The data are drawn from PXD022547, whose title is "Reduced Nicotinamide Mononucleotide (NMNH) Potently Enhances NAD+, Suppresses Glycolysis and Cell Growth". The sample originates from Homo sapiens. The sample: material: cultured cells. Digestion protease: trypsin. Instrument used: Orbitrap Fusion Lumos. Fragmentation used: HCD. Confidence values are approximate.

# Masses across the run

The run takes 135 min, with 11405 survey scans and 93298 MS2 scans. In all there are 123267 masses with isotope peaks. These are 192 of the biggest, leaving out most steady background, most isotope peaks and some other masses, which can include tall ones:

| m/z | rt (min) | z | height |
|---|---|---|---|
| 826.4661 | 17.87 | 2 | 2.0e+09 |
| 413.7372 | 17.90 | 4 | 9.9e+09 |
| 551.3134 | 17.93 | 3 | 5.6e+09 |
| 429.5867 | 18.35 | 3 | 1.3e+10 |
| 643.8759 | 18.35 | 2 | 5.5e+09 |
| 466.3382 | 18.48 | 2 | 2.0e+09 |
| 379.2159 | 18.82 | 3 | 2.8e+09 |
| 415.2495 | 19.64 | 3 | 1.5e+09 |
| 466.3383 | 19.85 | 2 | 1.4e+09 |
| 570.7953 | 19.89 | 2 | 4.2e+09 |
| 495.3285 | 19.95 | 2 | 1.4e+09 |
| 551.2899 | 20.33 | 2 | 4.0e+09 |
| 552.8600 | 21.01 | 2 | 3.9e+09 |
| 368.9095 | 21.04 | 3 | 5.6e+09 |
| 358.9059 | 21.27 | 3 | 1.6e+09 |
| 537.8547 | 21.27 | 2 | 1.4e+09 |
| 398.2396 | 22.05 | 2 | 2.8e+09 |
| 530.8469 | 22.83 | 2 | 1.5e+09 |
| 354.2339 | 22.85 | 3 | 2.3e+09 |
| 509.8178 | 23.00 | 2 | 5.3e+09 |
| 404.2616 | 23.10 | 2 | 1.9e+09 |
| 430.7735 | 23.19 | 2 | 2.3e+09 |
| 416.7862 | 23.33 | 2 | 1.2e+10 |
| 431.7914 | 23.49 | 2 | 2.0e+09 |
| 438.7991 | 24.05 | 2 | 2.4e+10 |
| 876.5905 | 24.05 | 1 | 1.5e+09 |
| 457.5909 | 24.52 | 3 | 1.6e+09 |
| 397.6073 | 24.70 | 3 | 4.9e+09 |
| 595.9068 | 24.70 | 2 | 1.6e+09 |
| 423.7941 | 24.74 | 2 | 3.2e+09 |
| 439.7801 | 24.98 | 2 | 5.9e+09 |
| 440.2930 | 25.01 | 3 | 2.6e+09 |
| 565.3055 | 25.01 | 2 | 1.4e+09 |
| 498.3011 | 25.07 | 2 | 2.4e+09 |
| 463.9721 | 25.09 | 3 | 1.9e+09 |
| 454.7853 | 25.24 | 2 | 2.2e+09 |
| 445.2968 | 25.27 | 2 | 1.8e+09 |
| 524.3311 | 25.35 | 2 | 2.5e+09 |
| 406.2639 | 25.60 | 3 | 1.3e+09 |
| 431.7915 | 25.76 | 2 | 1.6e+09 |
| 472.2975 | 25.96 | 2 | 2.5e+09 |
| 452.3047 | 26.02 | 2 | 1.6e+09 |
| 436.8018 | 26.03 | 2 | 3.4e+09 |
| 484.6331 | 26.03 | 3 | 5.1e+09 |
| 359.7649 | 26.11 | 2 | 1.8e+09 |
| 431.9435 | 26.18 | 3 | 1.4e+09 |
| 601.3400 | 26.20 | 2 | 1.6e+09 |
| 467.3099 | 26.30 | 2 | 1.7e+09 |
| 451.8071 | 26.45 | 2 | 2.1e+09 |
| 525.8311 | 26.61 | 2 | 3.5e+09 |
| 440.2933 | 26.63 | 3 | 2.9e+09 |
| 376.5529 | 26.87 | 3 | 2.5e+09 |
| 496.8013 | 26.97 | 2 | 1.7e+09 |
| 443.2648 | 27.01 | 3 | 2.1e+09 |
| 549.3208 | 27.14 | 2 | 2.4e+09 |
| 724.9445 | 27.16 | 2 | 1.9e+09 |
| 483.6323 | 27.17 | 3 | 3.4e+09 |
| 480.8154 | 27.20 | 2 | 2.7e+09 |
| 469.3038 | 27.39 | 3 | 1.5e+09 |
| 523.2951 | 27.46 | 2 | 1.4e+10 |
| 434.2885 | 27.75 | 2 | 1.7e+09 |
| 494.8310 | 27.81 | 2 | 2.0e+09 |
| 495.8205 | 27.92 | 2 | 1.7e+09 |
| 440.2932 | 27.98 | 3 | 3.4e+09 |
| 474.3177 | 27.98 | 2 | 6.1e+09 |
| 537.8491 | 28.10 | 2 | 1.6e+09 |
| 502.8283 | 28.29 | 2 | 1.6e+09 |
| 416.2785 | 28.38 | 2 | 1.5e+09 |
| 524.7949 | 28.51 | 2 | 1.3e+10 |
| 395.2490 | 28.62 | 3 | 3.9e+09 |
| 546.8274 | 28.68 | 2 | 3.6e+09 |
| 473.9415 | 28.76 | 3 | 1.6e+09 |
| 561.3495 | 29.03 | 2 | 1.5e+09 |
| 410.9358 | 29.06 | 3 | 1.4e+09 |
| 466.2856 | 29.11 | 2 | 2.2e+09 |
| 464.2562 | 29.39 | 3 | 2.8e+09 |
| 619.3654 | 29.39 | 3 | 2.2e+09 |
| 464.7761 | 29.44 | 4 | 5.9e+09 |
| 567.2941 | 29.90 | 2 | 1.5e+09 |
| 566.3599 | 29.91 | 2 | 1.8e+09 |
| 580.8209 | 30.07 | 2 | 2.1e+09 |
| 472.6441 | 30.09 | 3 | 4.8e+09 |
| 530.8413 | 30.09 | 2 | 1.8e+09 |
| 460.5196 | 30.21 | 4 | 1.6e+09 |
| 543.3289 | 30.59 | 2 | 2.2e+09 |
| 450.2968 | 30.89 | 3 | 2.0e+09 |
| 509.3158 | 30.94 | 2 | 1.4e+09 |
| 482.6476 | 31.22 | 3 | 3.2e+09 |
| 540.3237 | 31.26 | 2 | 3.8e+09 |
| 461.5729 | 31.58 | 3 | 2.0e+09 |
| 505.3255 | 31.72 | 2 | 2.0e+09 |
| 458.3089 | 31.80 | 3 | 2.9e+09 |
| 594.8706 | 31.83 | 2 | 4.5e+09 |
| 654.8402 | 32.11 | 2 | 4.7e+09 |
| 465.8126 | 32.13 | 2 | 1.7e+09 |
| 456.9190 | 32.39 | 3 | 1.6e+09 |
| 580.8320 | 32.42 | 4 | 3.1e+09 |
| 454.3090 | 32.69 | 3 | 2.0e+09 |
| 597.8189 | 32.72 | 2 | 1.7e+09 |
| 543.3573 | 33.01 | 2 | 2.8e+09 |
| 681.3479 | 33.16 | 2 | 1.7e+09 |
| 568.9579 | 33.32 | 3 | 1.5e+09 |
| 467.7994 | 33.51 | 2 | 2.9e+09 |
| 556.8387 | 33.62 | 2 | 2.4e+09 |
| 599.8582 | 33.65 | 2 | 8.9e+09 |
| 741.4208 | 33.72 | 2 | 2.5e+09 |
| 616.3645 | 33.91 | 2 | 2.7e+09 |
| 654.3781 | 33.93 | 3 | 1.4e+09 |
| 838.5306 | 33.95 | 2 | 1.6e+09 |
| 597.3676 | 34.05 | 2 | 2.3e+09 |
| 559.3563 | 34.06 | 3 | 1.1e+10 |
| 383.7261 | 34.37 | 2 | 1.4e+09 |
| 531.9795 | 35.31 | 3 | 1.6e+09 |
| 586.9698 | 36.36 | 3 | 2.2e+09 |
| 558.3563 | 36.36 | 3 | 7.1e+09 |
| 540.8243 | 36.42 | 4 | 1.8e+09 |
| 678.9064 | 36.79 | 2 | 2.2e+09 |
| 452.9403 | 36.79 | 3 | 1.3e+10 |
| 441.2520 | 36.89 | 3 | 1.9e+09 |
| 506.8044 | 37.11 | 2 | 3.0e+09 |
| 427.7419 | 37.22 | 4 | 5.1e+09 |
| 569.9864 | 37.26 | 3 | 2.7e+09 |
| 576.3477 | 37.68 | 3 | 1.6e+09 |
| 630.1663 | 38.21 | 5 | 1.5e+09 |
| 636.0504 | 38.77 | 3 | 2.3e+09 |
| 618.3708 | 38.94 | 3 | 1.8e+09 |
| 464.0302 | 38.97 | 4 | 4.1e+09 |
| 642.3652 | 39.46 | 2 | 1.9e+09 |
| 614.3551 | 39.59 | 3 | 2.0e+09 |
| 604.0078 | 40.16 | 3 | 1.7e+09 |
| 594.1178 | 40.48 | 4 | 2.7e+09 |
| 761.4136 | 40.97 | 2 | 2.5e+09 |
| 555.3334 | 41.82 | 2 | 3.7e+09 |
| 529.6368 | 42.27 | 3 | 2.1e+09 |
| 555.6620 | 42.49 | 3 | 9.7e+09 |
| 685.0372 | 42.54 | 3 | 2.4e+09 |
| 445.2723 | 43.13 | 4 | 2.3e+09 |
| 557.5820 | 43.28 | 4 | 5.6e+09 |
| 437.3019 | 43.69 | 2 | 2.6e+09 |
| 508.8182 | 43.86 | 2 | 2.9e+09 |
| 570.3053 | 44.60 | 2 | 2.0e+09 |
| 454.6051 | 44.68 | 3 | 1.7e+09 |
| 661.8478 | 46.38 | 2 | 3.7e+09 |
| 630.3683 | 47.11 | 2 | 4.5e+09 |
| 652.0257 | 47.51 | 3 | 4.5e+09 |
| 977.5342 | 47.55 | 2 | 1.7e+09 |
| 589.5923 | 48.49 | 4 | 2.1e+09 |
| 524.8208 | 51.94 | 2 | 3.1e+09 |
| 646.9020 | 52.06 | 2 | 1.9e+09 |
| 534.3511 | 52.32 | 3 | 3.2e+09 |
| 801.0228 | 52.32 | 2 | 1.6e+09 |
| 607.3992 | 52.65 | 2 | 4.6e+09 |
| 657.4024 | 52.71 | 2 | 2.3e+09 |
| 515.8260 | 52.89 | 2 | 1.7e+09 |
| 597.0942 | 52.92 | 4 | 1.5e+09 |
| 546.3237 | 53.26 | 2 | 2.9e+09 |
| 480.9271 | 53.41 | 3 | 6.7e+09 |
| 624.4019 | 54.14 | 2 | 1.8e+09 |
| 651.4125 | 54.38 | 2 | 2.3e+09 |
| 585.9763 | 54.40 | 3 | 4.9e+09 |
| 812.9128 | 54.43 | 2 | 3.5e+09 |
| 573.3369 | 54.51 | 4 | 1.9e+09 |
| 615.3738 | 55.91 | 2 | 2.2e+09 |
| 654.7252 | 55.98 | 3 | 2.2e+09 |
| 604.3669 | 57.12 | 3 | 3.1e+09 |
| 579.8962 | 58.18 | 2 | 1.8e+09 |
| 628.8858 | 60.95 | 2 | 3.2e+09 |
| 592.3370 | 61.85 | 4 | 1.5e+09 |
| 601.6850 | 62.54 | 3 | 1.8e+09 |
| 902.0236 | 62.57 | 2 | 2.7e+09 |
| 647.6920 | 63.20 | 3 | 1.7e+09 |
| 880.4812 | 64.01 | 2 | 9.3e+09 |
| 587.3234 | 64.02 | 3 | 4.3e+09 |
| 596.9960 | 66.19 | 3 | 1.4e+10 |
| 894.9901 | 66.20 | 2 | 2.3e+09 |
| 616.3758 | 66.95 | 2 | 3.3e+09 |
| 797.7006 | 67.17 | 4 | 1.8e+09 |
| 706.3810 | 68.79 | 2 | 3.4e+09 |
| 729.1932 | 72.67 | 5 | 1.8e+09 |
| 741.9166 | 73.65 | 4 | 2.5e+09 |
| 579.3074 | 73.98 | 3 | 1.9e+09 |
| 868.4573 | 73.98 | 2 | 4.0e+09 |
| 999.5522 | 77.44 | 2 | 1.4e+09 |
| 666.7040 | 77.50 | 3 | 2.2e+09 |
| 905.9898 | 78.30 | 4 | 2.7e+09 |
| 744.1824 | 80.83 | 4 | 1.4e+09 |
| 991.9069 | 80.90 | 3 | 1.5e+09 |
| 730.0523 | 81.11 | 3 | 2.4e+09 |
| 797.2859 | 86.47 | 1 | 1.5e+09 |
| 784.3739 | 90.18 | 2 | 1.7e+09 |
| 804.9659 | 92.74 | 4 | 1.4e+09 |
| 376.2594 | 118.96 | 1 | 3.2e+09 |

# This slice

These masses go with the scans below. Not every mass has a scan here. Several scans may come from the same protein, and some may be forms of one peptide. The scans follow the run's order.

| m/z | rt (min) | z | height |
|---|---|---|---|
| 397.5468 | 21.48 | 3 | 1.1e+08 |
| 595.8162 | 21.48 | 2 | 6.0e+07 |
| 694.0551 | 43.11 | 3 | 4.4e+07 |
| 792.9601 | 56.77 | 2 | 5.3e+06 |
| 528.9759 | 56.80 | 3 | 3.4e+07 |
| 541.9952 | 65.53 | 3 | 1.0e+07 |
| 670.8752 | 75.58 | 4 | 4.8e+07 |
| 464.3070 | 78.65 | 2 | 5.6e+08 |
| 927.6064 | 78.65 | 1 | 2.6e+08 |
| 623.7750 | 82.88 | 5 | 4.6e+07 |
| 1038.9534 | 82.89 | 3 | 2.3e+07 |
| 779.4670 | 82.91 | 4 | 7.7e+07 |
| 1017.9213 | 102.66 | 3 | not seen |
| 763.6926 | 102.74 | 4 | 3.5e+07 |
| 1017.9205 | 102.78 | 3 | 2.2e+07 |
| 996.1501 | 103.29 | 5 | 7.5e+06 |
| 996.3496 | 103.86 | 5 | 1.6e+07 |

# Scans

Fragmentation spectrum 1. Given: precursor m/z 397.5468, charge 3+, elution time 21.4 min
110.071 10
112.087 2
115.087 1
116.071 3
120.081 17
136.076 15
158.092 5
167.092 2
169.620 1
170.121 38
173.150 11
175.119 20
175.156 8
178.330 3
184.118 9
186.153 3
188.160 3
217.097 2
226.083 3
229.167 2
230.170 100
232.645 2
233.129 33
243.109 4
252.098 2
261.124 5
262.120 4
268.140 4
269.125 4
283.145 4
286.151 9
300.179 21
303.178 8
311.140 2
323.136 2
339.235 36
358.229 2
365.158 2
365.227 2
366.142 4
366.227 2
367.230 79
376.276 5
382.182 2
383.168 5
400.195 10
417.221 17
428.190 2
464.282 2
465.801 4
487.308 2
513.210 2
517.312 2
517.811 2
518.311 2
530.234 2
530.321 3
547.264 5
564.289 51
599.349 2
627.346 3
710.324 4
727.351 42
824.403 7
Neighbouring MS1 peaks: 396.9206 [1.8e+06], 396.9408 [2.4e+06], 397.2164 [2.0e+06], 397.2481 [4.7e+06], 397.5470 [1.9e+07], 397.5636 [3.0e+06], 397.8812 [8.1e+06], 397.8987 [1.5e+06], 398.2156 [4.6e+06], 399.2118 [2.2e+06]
Candidate: (tmt)-HPYFNQR - confident, 99%
Fragment ions:
110.071	Imm-H
112.087	Imm-R-17
120.081	Imm-F
136.076	Imm-Y
158.092	y1-17
175.119	y1
184.118	b1^2+
230.170	intact tag
232.645	b2^2+
233.129	internal PY-28
243.109	internal NQ
261.124	internal PY
262.120	internal FN
283.145	internal YF-28
286.151	y2-17
303.178	y2
311.140	internal YF
339.235	a1
367.230	b1
400.195	y3-17
417.221	y3
464.282	b2
547.264	y4-17
564.289	y4
599.349	a3
627.346	b3
710.324	y5-17
727.351	y5
824.403	y6

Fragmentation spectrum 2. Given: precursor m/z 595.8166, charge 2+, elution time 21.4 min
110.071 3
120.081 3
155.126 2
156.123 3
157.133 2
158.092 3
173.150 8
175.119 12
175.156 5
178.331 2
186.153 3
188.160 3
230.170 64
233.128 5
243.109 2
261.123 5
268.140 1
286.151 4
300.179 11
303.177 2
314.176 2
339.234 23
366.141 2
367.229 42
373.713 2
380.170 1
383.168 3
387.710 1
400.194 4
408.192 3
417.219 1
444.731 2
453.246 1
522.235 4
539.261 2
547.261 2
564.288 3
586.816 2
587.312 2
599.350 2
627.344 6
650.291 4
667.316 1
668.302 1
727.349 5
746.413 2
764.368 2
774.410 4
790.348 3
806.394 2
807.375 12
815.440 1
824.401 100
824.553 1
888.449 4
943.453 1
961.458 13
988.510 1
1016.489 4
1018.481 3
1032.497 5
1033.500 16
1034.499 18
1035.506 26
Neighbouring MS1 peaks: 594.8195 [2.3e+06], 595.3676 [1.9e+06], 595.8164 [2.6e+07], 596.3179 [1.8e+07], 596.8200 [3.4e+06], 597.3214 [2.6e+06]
Same neutral mass as scan 1, in a different charge state and at about the same time. Recurring here: that scan's b1, b3, y1, y2, y3, y4, y5 and y6.
Candidate: (tmt)-HPYFNQR - confident, 99%
Fragment ions:
110.071	Imm-H
120.081	Imm-F
158.092	y1-17
175.119	y1
230.170	intact tag
233.128	internal PY-28
243.109	internal NQ
261.123	internal PY
286.151	y2-17
303.177	y2
339.234	a1
367.229	b1
387.710	b4^2+
400.194	y3-17
408.192	internal PYF
417.219	y3
444.731	b5^2+
522.235	internal PYFN
547.261	y4-17
564.288	y4
586.816	precursor-18^2+
587.312	precursor-18^2+ iso1
599.350	a3
627.344	b3
650.291	internal PYFNQ
727.349	y5
746.413	a4
774.410	b4
807.375	y6-17
824.401	y6
888.449	b5

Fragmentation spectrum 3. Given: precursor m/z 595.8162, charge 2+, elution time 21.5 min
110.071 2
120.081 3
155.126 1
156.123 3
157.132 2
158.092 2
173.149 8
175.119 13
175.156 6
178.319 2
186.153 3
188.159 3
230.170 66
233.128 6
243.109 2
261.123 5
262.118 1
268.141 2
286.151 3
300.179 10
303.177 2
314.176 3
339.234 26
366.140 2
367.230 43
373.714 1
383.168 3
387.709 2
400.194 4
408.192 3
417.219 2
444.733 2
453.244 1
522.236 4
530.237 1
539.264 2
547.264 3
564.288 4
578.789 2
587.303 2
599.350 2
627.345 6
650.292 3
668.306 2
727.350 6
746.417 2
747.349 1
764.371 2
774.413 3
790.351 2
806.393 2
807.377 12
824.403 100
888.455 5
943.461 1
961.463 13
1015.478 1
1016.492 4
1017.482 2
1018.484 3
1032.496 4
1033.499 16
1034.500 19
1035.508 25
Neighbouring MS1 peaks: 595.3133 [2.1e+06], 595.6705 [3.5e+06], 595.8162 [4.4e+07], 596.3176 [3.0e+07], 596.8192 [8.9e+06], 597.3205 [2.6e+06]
The same neutral mass as scan 1, at another charge and at about the same time. Recurring here: that scan's b1, b3, y1, y2, y3, y4, y5 and y6.
Candidate: (tmt)-HPYFNQR - confident, 99%
Fragment ions:
110.071	Imm-H
120.081	Imm-F
158.092	y1-17
175.119	y1
230.170	intact tag
233.128	internal PY-28
243.109	internal NQ
261.123	internal PY
262.118	internal FN
286.151	y2-17
303.177	y2
339.234	a1
367.230	b1
387.709	b4^2+
400.194	y3-17
408.192	internal PYF
417.219	y3
444.733	b5^2+
522.236	internal PYFN
547.264	y4-17
564.288	y4
587.303	precursor-17^2+
599.350	a3
627.345	b3
650.292	internal PYFNQ
727.350	y5
746.417	a4
774.413	b4
807.377	y6-17
824.403	y6
888.455	b5

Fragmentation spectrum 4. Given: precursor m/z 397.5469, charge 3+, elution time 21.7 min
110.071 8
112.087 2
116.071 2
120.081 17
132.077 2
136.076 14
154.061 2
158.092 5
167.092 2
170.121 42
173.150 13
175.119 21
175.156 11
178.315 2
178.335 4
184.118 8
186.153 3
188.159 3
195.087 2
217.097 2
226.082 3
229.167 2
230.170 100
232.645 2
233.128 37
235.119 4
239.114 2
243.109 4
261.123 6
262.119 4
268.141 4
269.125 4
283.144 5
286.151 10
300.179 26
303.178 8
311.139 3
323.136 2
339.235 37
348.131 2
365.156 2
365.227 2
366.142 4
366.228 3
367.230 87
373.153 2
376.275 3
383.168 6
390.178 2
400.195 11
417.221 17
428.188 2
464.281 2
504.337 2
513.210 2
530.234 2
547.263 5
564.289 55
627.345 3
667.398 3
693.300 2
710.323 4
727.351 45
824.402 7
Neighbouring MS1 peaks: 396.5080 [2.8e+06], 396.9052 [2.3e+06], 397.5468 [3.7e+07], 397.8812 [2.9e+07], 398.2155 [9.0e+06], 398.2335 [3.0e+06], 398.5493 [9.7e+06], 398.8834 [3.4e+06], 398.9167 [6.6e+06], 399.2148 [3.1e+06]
The same neutral mass as scan 2, at another charge and at about the same time. Shared peaks include scan 2's b1, b3, y1, y2, y3, y4, y5 and y6.
Candidate: (tmt)-HPYFNQR - confident, 99%
Fragment ions:
110.071	Imm-H
112.087	Imm-R-17
120.081	Imm-F
136.076	Imm-Y
158.092	y1-17
175.119	y1
184.118	b1^2+
230.170	intact tag
232.645	b2^2+
233.128	internal PY-28
243.109	internal NQ
261.123	internal PY
262.119	internal FN
283.144	internal YF-28
286.151	y2-17
303.178	y2
311.139	internal YF
339.235	a1
367.230	b1
390.178	internal FNQ
400.195	y3-17
417.221	y3
464.281	b2
547.263	y4-17
564.289	y4
627.345	b3
710.323	y5-17
727.351	y5
824.402	y6

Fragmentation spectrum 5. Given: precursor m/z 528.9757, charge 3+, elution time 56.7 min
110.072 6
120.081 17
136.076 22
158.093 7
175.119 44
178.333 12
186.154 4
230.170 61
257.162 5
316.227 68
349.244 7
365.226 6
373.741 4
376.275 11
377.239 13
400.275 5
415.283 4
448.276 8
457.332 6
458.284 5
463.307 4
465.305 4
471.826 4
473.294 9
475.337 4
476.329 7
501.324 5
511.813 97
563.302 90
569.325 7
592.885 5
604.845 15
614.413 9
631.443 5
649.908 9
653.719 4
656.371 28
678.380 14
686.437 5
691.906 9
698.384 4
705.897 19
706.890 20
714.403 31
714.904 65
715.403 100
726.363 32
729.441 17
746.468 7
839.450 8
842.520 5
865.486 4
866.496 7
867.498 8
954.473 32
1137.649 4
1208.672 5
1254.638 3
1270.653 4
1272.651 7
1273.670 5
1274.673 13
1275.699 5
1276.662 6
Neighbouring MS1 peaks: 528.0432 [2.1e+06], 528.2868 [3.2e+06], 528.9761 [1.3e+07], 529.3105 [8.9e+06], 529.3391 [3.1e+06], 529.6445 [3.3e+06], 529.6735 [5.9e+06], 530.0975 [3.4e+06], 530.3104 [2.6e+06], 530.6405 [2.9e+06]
Candidate: (tmt)-FAN(deam)YIDK(tmt)VR - confident, 99%
Fragment ions:
120.081	Imm-F
136.076	Imm-Y
158.093	y1-17
175.119	y1
230.170	intact tag
257.162	y2-17
316.227	y3^2+
349.244	a1
365.226	y4-17^2+
373.741	y4^2+
377.239	b1
448.276	b2
457.332	internal K(tmt)V
473.294	internal DK(tmt)
511.813	y6^2+
563.302	b3
569.325	y7^2+
604.845	y8^2+
614.413	y3-17
631.443	y3
656.371	b7^2+
705.897	b8^2+
726.363	b4
729.441	y4-17
746.468	y4
839.450	b5
842.520	y5-17
954.473	b6
1137.649	y7
1208.672	y8

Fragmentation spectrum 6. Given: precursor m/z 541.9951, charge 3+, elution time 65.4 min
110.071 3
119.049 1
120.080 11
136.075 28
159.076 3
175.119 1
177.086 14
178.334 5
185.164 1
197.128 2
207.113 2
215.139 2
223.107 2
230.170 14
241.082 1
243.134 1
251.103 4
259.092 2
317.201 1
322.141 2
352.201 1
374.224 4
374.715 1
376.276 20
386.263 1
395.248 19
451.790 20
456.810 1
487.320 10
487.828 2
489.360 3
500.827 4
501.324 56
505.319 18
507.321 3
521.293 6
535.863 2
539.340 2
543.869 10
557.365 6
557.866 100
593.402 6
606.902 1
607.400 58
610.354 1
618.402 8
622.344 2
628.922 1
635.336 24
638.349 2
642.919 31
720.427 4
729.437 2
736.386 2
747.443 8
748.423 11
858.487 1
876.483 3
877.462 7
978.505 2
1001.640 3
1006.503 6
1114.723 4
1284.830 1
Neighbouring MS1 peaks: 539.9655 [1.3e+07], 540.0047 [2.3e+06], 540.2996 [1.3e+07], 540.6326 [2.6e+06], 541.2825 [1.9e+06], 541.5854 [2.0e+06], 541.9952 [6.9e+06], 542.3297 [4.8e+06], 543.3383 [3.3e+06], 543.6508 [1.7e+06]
Candidate: (tmt)-SK(tmt)DIVLVAYSA - confident, 99%
Fragment ions:
136.075	Imm-Y
159.076	y2-18
177.086	y2
223.107	internal YS-28
230.170	intact tag
251.103	internal YS
317.201	b1
322.141	y3-18
395.248	b3^2+
451.790	b4^2+
501.324	b5^2+
557.866	b6^2+
607.400	b7^2+
642.919	b8^2+
1001.640	b5
1114.723	b6
1284.830	b8

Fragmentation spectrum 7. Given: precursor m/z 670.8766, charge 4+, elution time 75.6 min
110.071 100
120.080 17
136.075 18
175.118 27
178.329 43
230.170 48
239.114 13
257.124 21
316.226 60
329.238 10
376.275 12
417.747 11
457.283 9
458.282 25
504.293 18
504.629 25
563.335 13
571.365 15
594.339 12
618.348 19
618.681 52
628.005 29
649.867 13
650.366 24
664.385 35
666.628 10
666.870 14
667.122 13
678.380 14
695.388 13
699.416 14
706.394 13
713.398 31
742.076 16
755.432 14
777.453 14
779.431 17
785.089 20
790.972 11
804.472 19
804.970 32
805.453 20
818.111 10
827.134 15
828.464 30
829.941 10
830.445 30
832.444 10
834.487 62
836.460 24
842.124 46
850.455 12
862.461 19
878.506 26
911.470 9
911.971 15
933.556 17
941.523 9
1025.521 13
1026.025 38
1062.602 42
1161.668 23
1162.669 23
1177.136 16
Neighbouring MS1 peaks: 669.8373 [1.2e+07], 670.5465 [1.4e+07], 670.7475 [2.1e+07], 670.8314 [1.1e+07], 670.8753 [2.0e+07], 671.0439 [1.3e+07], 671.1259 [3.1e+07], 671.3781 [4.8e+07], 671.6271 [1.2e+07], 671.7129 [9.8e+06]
Candidate: (tmt)-VELQELNDRFANYIDK(tmt)VR - confident, 99%
Fragment ions:
120.080	Imm-F
136.075	Imm-Y
175.118	y1
230.170	intact tag
316.226	y3^2+
329.238	b1
458.282	b2
504.293	y10^3+
504.629	y10^3+ iso1
571.365	b3
618.348	y13^3+
699.416	b4
828.464	b5
829.941	b12^2+
911.470	b13^2+
911.971	b13^2+ iso1
1025.521	b15^2+

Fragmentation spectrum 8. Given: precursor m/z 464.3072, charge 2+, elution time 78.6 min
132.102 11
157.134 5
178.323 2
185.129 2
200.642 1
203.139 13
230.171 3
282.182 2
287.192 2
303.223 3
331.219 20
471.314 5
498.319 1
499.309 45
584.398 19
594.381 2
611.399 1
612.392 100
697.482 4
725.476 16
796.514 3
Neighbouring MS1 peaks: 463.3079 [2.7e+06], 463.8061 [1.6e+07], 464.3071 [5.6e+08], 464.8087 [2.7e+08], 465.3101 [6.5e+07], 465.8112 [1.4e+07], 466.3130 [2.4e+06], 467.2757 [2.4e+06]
Candidate: (tmt)-TPALIAL - confident, 98%
Fragment ions:
132.102	y1
185.129	y2-18
203.139	y2
230.171	intact tag
282.182	internal PAL
303.223	a1
331.219	b1
471.314	a3
499.309	b3
584.398	a4
594.381	b4-18
612.392	b4
697.482	a5
725.476	b5
796.514	b6

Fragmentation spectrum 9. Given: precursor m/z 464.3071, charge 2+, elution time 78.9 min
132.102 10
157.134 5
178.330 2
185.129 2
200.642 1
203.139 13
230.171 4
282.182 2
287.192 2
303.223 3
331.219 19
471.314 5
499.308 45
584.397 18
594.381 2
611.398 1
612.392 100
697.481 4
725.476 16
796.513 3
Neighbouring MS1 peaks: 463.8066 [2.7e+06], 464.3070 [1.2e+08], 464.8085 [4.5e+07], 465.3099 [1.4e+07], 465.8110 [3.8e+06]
Same precursor as scan 8 and at about the same time. Shared peaks include scan 8's b1, b3, b4, b5, b6, y1 and y2.
Candidate: (tmt)-TPALIAL - confident, 98%
Fragment ions:
132.102	y1
185.129	y2-18
203.139	y2
230.171	intact tag
282.182	internal PAL
303.223	a1
331.219	b1
471.314	a3
499.308	b3
584.397	a4
594.381	b4-18
612.392	b4
697.481	a5
725.476	b5
796.513	b6

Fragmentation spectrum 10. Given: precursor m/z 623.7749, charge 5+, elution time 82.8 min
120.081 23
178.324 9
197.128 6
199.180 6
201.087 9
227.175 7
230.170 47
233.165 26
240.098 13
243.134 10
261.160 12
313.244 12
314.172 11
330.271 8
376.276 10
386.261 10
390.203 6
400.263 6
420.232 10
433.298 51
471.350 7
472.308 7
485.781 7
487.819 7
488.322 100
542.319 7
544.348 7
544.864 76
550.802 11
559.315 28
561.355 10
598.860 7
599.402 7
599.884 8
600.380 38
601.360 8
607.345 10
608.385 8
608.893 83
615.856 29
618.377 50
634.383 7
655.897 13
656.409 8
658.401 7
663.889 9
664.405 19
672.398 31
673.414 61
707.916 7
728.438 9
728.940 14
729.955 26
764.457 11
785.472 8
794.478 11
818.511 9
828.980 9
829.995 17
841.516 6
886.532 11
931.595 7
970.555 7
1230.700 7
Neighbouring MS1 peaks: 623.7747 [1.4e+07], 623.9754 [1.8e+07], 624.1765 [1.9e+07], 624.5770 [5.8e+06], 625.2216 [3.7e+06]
Candidate: FLEQQNK(tmt)ILLAELEQLK(tmt)GQGK(tmt) - confident, 99%
Fragment ions:
120.081	Imm-F
199.180	internal IL-28
201.087	internal AE
227.175	internal IL
230.170	intact tag
233.165	a2
243.134	internal LE
261.160	b2
314.172	internal LAE
376.276	y1
390.203	b3
433.298	y2
471.350	internal K(tmt)I
472.308	internal NK(tmt)
488.322	y5^2+
544.864	y6^2+
550.802	b7-17^2+
559.315	b7^2+
561.355	y3
600.380	y7-17^2+
607.345	b8-17^2+
608.893	y7^2+
615.856	b8^2+
618.377	y4
663.889	b9-17^2+
664.405	y8-18^2+
672.398	b9^2+
673.414	y8^2+
728.940	b10^2+
729.955	y9^2+
764.457	b11^2+
785.472	y10-18^2+
794.478	y10^2+
828.980	b12^2+
829.995	y11^2+
886.532	y12^2+
1230.700	b8

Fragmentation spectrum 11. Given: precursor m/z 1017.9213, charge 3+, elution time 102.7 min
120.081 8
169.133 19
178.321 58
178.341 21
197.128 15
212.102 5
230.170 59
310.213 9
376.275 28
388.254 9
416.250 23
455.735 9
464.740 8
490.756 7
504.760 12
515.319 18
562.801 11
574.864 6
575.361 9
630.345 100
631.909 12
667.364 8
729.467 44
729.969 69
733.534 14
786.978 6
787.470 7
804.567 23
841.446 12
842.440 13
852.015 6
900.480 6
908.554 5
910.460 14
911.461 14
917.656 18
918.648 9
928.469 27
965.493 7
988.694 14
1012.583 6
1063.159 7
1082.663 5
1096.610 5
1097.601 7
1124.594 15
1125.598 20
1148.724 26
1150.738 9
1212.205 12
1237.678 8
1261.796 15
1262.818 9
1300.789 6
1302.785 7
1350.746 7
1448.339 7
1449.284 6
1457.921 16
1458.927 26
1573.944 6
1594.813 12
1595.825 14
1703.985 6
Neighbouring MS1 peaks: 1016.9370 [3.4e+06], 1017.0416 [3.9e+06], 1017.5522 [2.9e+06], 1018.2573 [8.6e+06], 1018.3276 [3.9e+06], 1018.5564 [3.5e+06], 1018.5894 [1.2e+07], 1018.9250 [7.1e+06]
Candidate: (tmt)-WVDPNSPVLLEDPVLC(cam)ALAK(tmt)K(tmt) - confident, 99%
Fragment ions:
169.133	internal PV-28
197.128	internal PV
212.102	internal PN
230.170	intact tag
310.213	internal PVL
376.275	y1
388.254	a1
416.250	b1
515.319	b2
574.864	y6^2+
630.345	b3
667.364	internal PVLLED
729.467	y9^2+
729.969	y9^2+ iso1
733.534	y2
786.978	y10^2+
804.567	y3
841.446	b5
900.480	a6
910.460	b6-18
911.461	b6-18 iso1
917.656	y4
928.469	b6
988.694	y5
1124.594	b8
1125.598	b8 iso1
1148.724	y6
1237.678	b9
1261.796	y7
1457.921	y9
1458.927	y9 iso1

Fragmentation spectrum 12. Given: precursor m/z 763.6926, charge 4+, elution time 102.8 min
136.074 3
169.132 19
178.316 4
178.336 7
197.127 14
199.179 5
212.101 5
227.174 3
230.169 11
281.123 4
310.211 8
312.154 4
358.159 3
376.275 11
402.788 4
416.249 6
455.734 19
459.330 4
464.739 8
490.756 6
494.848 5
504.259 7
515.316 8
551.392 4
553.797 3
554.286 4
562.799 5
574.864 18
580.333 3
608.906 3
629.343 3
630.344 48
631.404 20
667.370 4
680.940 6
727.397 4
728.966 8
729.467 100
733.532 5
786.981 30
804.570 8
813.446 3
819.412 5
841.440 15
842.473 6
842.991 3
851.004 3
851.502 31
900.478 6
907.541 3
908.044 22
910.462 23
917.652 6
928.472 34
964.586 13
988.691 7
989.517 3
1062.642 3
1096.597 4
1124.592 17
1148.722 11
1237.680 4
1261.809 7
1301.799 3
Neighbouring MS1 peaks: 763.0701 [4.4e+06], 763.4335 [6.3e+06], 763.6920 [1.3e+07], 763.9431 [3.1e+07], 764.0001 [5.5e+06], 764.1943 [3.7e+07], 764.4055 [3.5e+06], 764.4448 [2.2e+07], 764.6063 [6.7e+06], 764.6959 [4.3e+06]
Same neutral mass as scan 11, in a different charge state and at about the same time. The peaks in common include that scan's y3, y4, y5, y6, y6^2+, y7, y9^2+ and y10^2+.
Candidate: (tmt)-WVDPNSPVLLEDPVLC(cam)ALAK(tmt)K(tmt) - confident, 99%
Fragment ions:
169.132	internal PV-28
197.127	internal PV
199.179	internal LL-28
212.101	internal PN
227.174	internal LL
230.169	intact tag
310.211	internal PVL
312.154	internal VDP
358.159	internal LED
376.275	y1
402.788	y3^2+
416.249	b1
459.330	y4^2+
494.848	y5^2+
515.316	b2
574.864	y6^2+
630.344	b3
631.404	y7^2+
667.370	internal PVLLED
680.940	y8^2+
727.397	b4
729.467	y9^2+
733.532	y2
786.981	y10^2+
804.570	y3
813.446	a5
841.440	b5
842.991	y11-17^2+
851.502	y11^2+
900.478	a6
908.044	y12^2+
910.462	b6-18
917.652	y4
928.472	b6
964.586	y13^2+
988.691	y5
1062.642	y15^2+
1096.597	a8
1124.592	b8
1148.722	y6
1237.680	b9
1261.809	y7

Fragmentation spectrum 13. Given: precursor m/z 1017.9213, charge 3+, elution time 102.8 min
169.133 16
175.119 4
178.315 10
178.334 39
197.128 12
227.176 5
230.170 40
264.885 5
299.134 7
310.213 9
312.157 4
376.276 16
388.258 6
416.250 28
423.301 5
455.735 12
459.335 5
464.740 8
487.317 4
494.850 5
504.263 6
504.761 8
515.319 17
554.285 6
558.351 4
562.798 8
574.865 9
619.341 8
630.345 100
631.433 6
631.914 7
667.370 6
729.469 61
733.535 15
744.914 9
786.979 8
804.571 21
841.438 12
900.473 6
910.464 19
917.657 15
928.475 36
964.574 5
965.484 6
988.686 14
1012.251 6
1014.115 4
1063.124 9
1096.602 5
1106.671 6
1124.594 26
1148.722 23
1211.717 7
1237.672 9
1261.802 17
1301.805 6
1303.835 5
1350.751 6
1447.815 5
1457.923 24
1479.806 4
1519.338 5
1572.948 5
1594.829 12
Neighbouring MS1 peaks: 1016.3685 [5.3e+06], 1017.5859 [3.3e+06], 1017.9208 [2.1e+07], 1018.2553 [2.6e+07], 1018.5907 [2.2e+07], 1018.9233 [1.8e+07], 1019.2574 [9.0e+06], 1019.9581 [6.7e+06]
The same precursor as scan 11 and at about the same time. The peaks in common include that scan's y4, y5, y6, y6^2+, y7, y9, y9^2+ and y10^2+.
Candidate: (tmt)-WVDPNSPVLLEDPVLC(cam)ALAK(tmt)K(tmt) - confident, 99%
Fragment ions:
169.133	internal PV-28
197.128	internal PV
227.176	internal LL
230.170	intact tag
299.134	internal PNS
310.213	internal PVL
312.157	internal VDP
376.276	y1
388.258	a1
416.250	b1
459.335	y4^2+
487.317	a2
494.850	y5^2+
515.319	b2
574.865	y6^2+
630.345	b3
667.370	internal PVLLED
729.469	y9^2+
733.535	y2
786.979	y10^2+
804.571	y3
841.438	b5
900.473	a6
910.464	b6-18
917.657	y4
928.475	b6
964.574	y13^2+
988.686	y5
1012.251	precursor-17^3+
1014.115	y14^2+
1096.602	a8
1124.594	b8
1148.722	y6
1211.717	y18^2+
1237.672	b9
1261.802	y7
1350.751	b10
1457.923	y9
1479.806	b11
1572.948	y10
1594.829	b12

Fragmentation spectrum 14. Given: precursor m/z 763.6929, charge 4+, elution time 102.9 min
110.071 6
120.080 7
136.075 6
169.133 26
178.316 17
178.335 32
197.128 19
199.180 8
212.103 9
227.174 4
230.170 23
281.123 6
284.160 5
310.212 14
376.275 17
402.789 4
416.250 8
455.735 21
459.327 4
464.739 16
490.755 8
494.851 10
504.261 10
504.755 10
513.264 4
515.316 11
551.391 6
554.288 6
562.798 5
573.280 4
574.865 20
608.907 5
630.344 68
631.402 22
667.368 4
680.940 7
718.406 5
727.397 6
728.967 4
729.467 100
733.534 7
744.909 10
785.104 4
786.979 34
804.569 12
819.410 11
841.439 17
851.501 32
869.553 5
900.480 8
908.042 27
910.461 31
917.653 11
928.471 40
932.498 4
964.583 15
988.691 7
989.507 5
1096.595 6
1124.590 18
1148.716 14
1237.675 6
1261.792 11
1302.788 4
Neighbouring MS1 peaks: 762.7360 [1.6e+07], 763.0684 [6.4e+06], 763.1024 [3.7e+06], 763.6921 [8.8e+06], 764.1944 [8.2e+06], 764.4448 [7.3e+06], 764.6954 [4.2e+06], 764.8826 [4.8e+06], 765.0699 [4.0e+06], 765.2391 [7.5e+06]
The same neutral mass as scan 11, at another charge and at about the same time. The peaks in common include that scan's y2, y3, y4, y5, y6, y6^2+, y9^2+ and y10^2+.
Candidate: (tmt)-WVDPNSPVLLEDPVLC(cam)ALAK(tmt)K(tmt) - confident, 99%
Fragment ions:
169.133	internal PV-28
197.128	internal PV
199.180	internal LL-28
212.103	internal PN
227.174	internal LL
230.170	intact tag
284.160	internal SPV
310.212	internal PVL
376.275	y1
402.789	y3^2+
416.250	b1
459.327	y4^2+
494.851	y5^2+
515.316	b2
574.865	y6^2+
630.344	b3
631.402	y7^2+
667.368	internal PVLLED
680.940	y8^2+
727.397	b4
729.467	y9^2+
733.534	y2
786.979	y10^2+
804.569	y3
841.439	b5
851.501	y11^2+
900.480	a6
908.042	y12^2+
910.461	b6-18
917.653	y4
928.471	b6
964.583	y13^2+
988.691	y5
1096.595	a8
1124.590	b8
1148.716	y6
1237.675	b9

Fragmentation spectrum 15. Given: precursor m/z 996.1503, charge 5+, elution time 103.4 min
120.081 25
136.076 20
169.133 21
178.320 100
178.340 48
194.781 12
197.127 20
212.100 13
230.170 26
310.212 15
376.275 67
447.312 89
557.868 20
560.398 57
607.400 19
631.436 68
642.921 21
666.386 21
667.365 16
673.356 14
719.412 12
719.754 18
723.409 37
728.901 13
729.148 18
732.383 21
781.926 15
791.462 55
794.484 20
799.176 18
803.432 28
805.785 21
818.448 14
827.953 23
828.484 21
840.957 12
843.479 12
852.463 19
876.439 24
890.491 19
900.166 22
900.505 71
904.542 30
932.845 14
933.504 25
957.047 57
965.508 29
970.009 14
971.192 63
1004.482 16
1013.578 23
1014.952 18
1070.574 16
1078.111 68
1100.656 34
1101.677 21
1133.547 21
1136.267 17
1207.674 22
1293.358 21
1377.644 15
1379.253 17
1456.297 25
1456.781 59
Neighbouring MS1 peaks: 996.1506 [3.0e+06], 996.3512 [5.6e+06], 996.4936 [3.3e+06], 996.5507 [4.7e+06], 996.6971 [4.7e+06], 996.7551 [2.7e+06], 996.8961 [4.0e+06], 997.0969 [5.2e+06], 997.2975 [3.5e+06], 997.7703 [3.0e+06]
Candidate: (tmt)-SK(tmt)DIVLVAYSALGSHREEPWVDPNSPVLLEDPVLC(cam)ALAK(tmt) with an M+1 precursor - probable, 90%
Fragment ions:
136.076	Imm-Y
230.170	intact tag
310.212	internal PVL
376.275	y1
447.312	y2
557.868	b6^2+
560.398	y3
607.400	b7^2+
631.436	y4
642.921	b8^2+
667.365	internal PVLLED
719.412	b16^3+
791.462	y5
794.484	b11-18^2+
904.542	y6
932.845	b21^3+
971.192	b22^3+
1070.574	b25^3+
1100.656	y8
1207.674	b18^2+
1456.297	b22^2+

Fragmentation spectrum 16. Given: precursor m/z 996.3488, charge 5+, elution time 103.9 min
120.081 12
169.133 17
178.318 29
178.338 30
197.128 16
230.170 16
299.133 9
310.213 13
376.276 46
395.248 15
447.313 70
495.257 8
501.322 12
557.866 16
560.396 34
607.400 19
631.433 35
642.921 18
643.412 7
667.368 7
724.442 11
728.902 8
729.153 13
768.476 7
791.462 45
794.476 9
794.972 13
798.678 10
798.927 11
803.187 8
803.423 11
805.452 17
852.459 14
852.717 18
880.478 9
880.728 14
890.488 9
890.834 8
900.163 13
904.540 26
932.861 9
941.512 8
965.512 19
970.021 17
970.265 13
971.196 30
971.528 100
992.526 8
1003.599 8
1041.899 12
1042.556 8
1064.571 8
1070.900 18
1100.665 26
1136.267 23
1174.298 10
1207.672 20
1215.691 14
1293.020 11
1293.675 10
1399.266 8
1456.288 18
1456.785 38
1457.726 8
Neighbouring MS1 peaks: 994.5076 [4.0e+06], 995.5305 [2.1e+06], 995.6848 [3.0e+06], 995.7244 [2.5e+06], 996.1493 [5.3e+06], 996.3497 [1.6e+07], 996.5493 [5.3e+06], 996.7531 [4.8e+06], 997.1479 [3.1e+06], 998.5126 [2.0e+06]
Candidate: (tmt)-SK(tmt)DIVLVAYSALGSHREEPWVDPNSPVLLEDPVLC(cam)ALAK(tmt) with an M+2 precursor - likely, 80% / (tmt)-SK(tmt)DIVLVAYSALGSHREEPWVDPN(deam)SPVLLEDPVLC(cam)ALAK(tmt) with an M+1 precursor - unlikely, 10%
The 1 Da shift has two readings: isotope or deamidation.
Fragment ions for the leading candidate:
169.133	internal PV-28
197.128	internal PV
230.170	intact tag
299.133	internal PNS
310.213	internal PVL
376.276	y1
395.248	b3^2+
447.313	y2
495.257	internal PNSPV
501.322	b5^2+
557.866	b6^2+
560.396	y3
607.400	b7^2+
631.433	y4
642.921	b8^2+
667.368	internal PVLLED
724.442	b9^2+
791.462	y5
794.476	b11-18^2+
794.972	b11-17^2+
805.452	b18^3+
904.540	y6
932.861	b21^3+
971.196	b22^3+
971.528	b22^3+ iso1
1100.665	y8
1207.672	b18^2+
1215.691	y9
1456.288	b22^2+
1456.785	b22^2+ iso1

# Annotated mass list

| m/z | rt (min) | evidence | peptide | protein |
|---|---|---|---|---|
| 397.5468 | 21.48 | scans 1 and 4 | (tmt)-HPYFNQR | AKR1C1 (or a close relative) |
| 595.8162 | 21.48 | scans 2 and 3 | (tmt)-HPYFNQR | AKR1C1 (or a close relative) |
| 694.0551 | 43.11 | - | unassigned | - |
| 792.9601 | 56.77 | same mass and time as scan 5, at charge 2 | (tmt)-FAN(deam)YIDK(tmt)VR | VIM |
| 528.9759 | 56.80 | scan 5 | (tmt)-FAN(deam)YIDK(tmt)VR | VIM |
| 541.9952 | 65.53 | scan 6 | (tmt)-SK(tmt)DIVLVAYSA | AKR1C1 (or a close relative) |
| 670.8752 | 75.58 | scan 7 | (tmt)-VELQELNDRFANYIDK(tmt)VR | VIM |
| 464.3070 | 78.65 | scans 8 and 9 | (tmt)-TPALIAL | AKR1C1 (or a close relative) |
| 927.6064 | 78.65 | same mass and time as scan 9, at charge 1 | (tmt)-TPALIAL | AKR1C1 (or a close relative) |
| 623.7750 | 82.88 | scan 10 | FLEQQNK(tmt)ILLAELEQLK(tmt)GQGK(tmt) | VIM |
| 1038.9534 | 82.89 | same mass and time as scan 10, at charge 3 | FLEQQNK(tmt)ILLAELEQLK(tmt)GQGK(tmt) | VIM |
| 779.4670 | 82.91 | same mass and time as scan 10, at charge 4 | FLEQQNK(tmt)ILLAELEQLK(tmt)GQGK(tmt) | VIM |
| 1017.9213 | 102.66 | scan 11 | (tmt)-WVDPNSPVLLEDPVLC(cam)ALAK(tmt)K(tmt) | AKR1C1 (or a close relative) |
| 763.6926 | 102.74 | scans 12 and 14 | (tmt)-WVDPNSPVLLEDPVLC(cam)ALAK(tmt)K(tmt) | AKR1C1 (or a close relative) |
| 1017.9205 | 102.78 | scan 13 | (tmt)-WVDPNSPVLLEDPVLC(cam)ALAK(tmt)K(tmt) | AKR1C1 (or a close relative) |
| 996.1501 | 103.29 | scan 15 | (tmt)-SK(tmt)DIVLVAYSALGSHREEPWVDPNSPVLLEDPVLC(cam)ALAK(tmt) with an M+1 precursor | AKR1C1 (or a close relative) |
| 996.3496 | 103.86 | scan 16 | (tmt)-SK(tmt)DIVLVAYSALGSHREEPWVDPNSPVLLEDPVLC(cam)ALAK(tmt) with an M+2 precursor (uncertain) | AKR1C1 (or a close relative) |

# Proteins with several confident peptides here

- Scans 1, 2, 3, 4, 6, 8, 9, 11, 12, 13, 14, 15 and 16: 5 peptides of Aldo-keto reductase family 1 member C1 (AKR1C1, Q04828). These scans cover residues 194-200, 208-247 and 251-257 of its 323 residues. Each could also come from a close relative.
- Scans 5, 7 and 10: 3 peptides of Vimentin (VIM, P08670). These scans cover residues 105-143 of its 466 residues.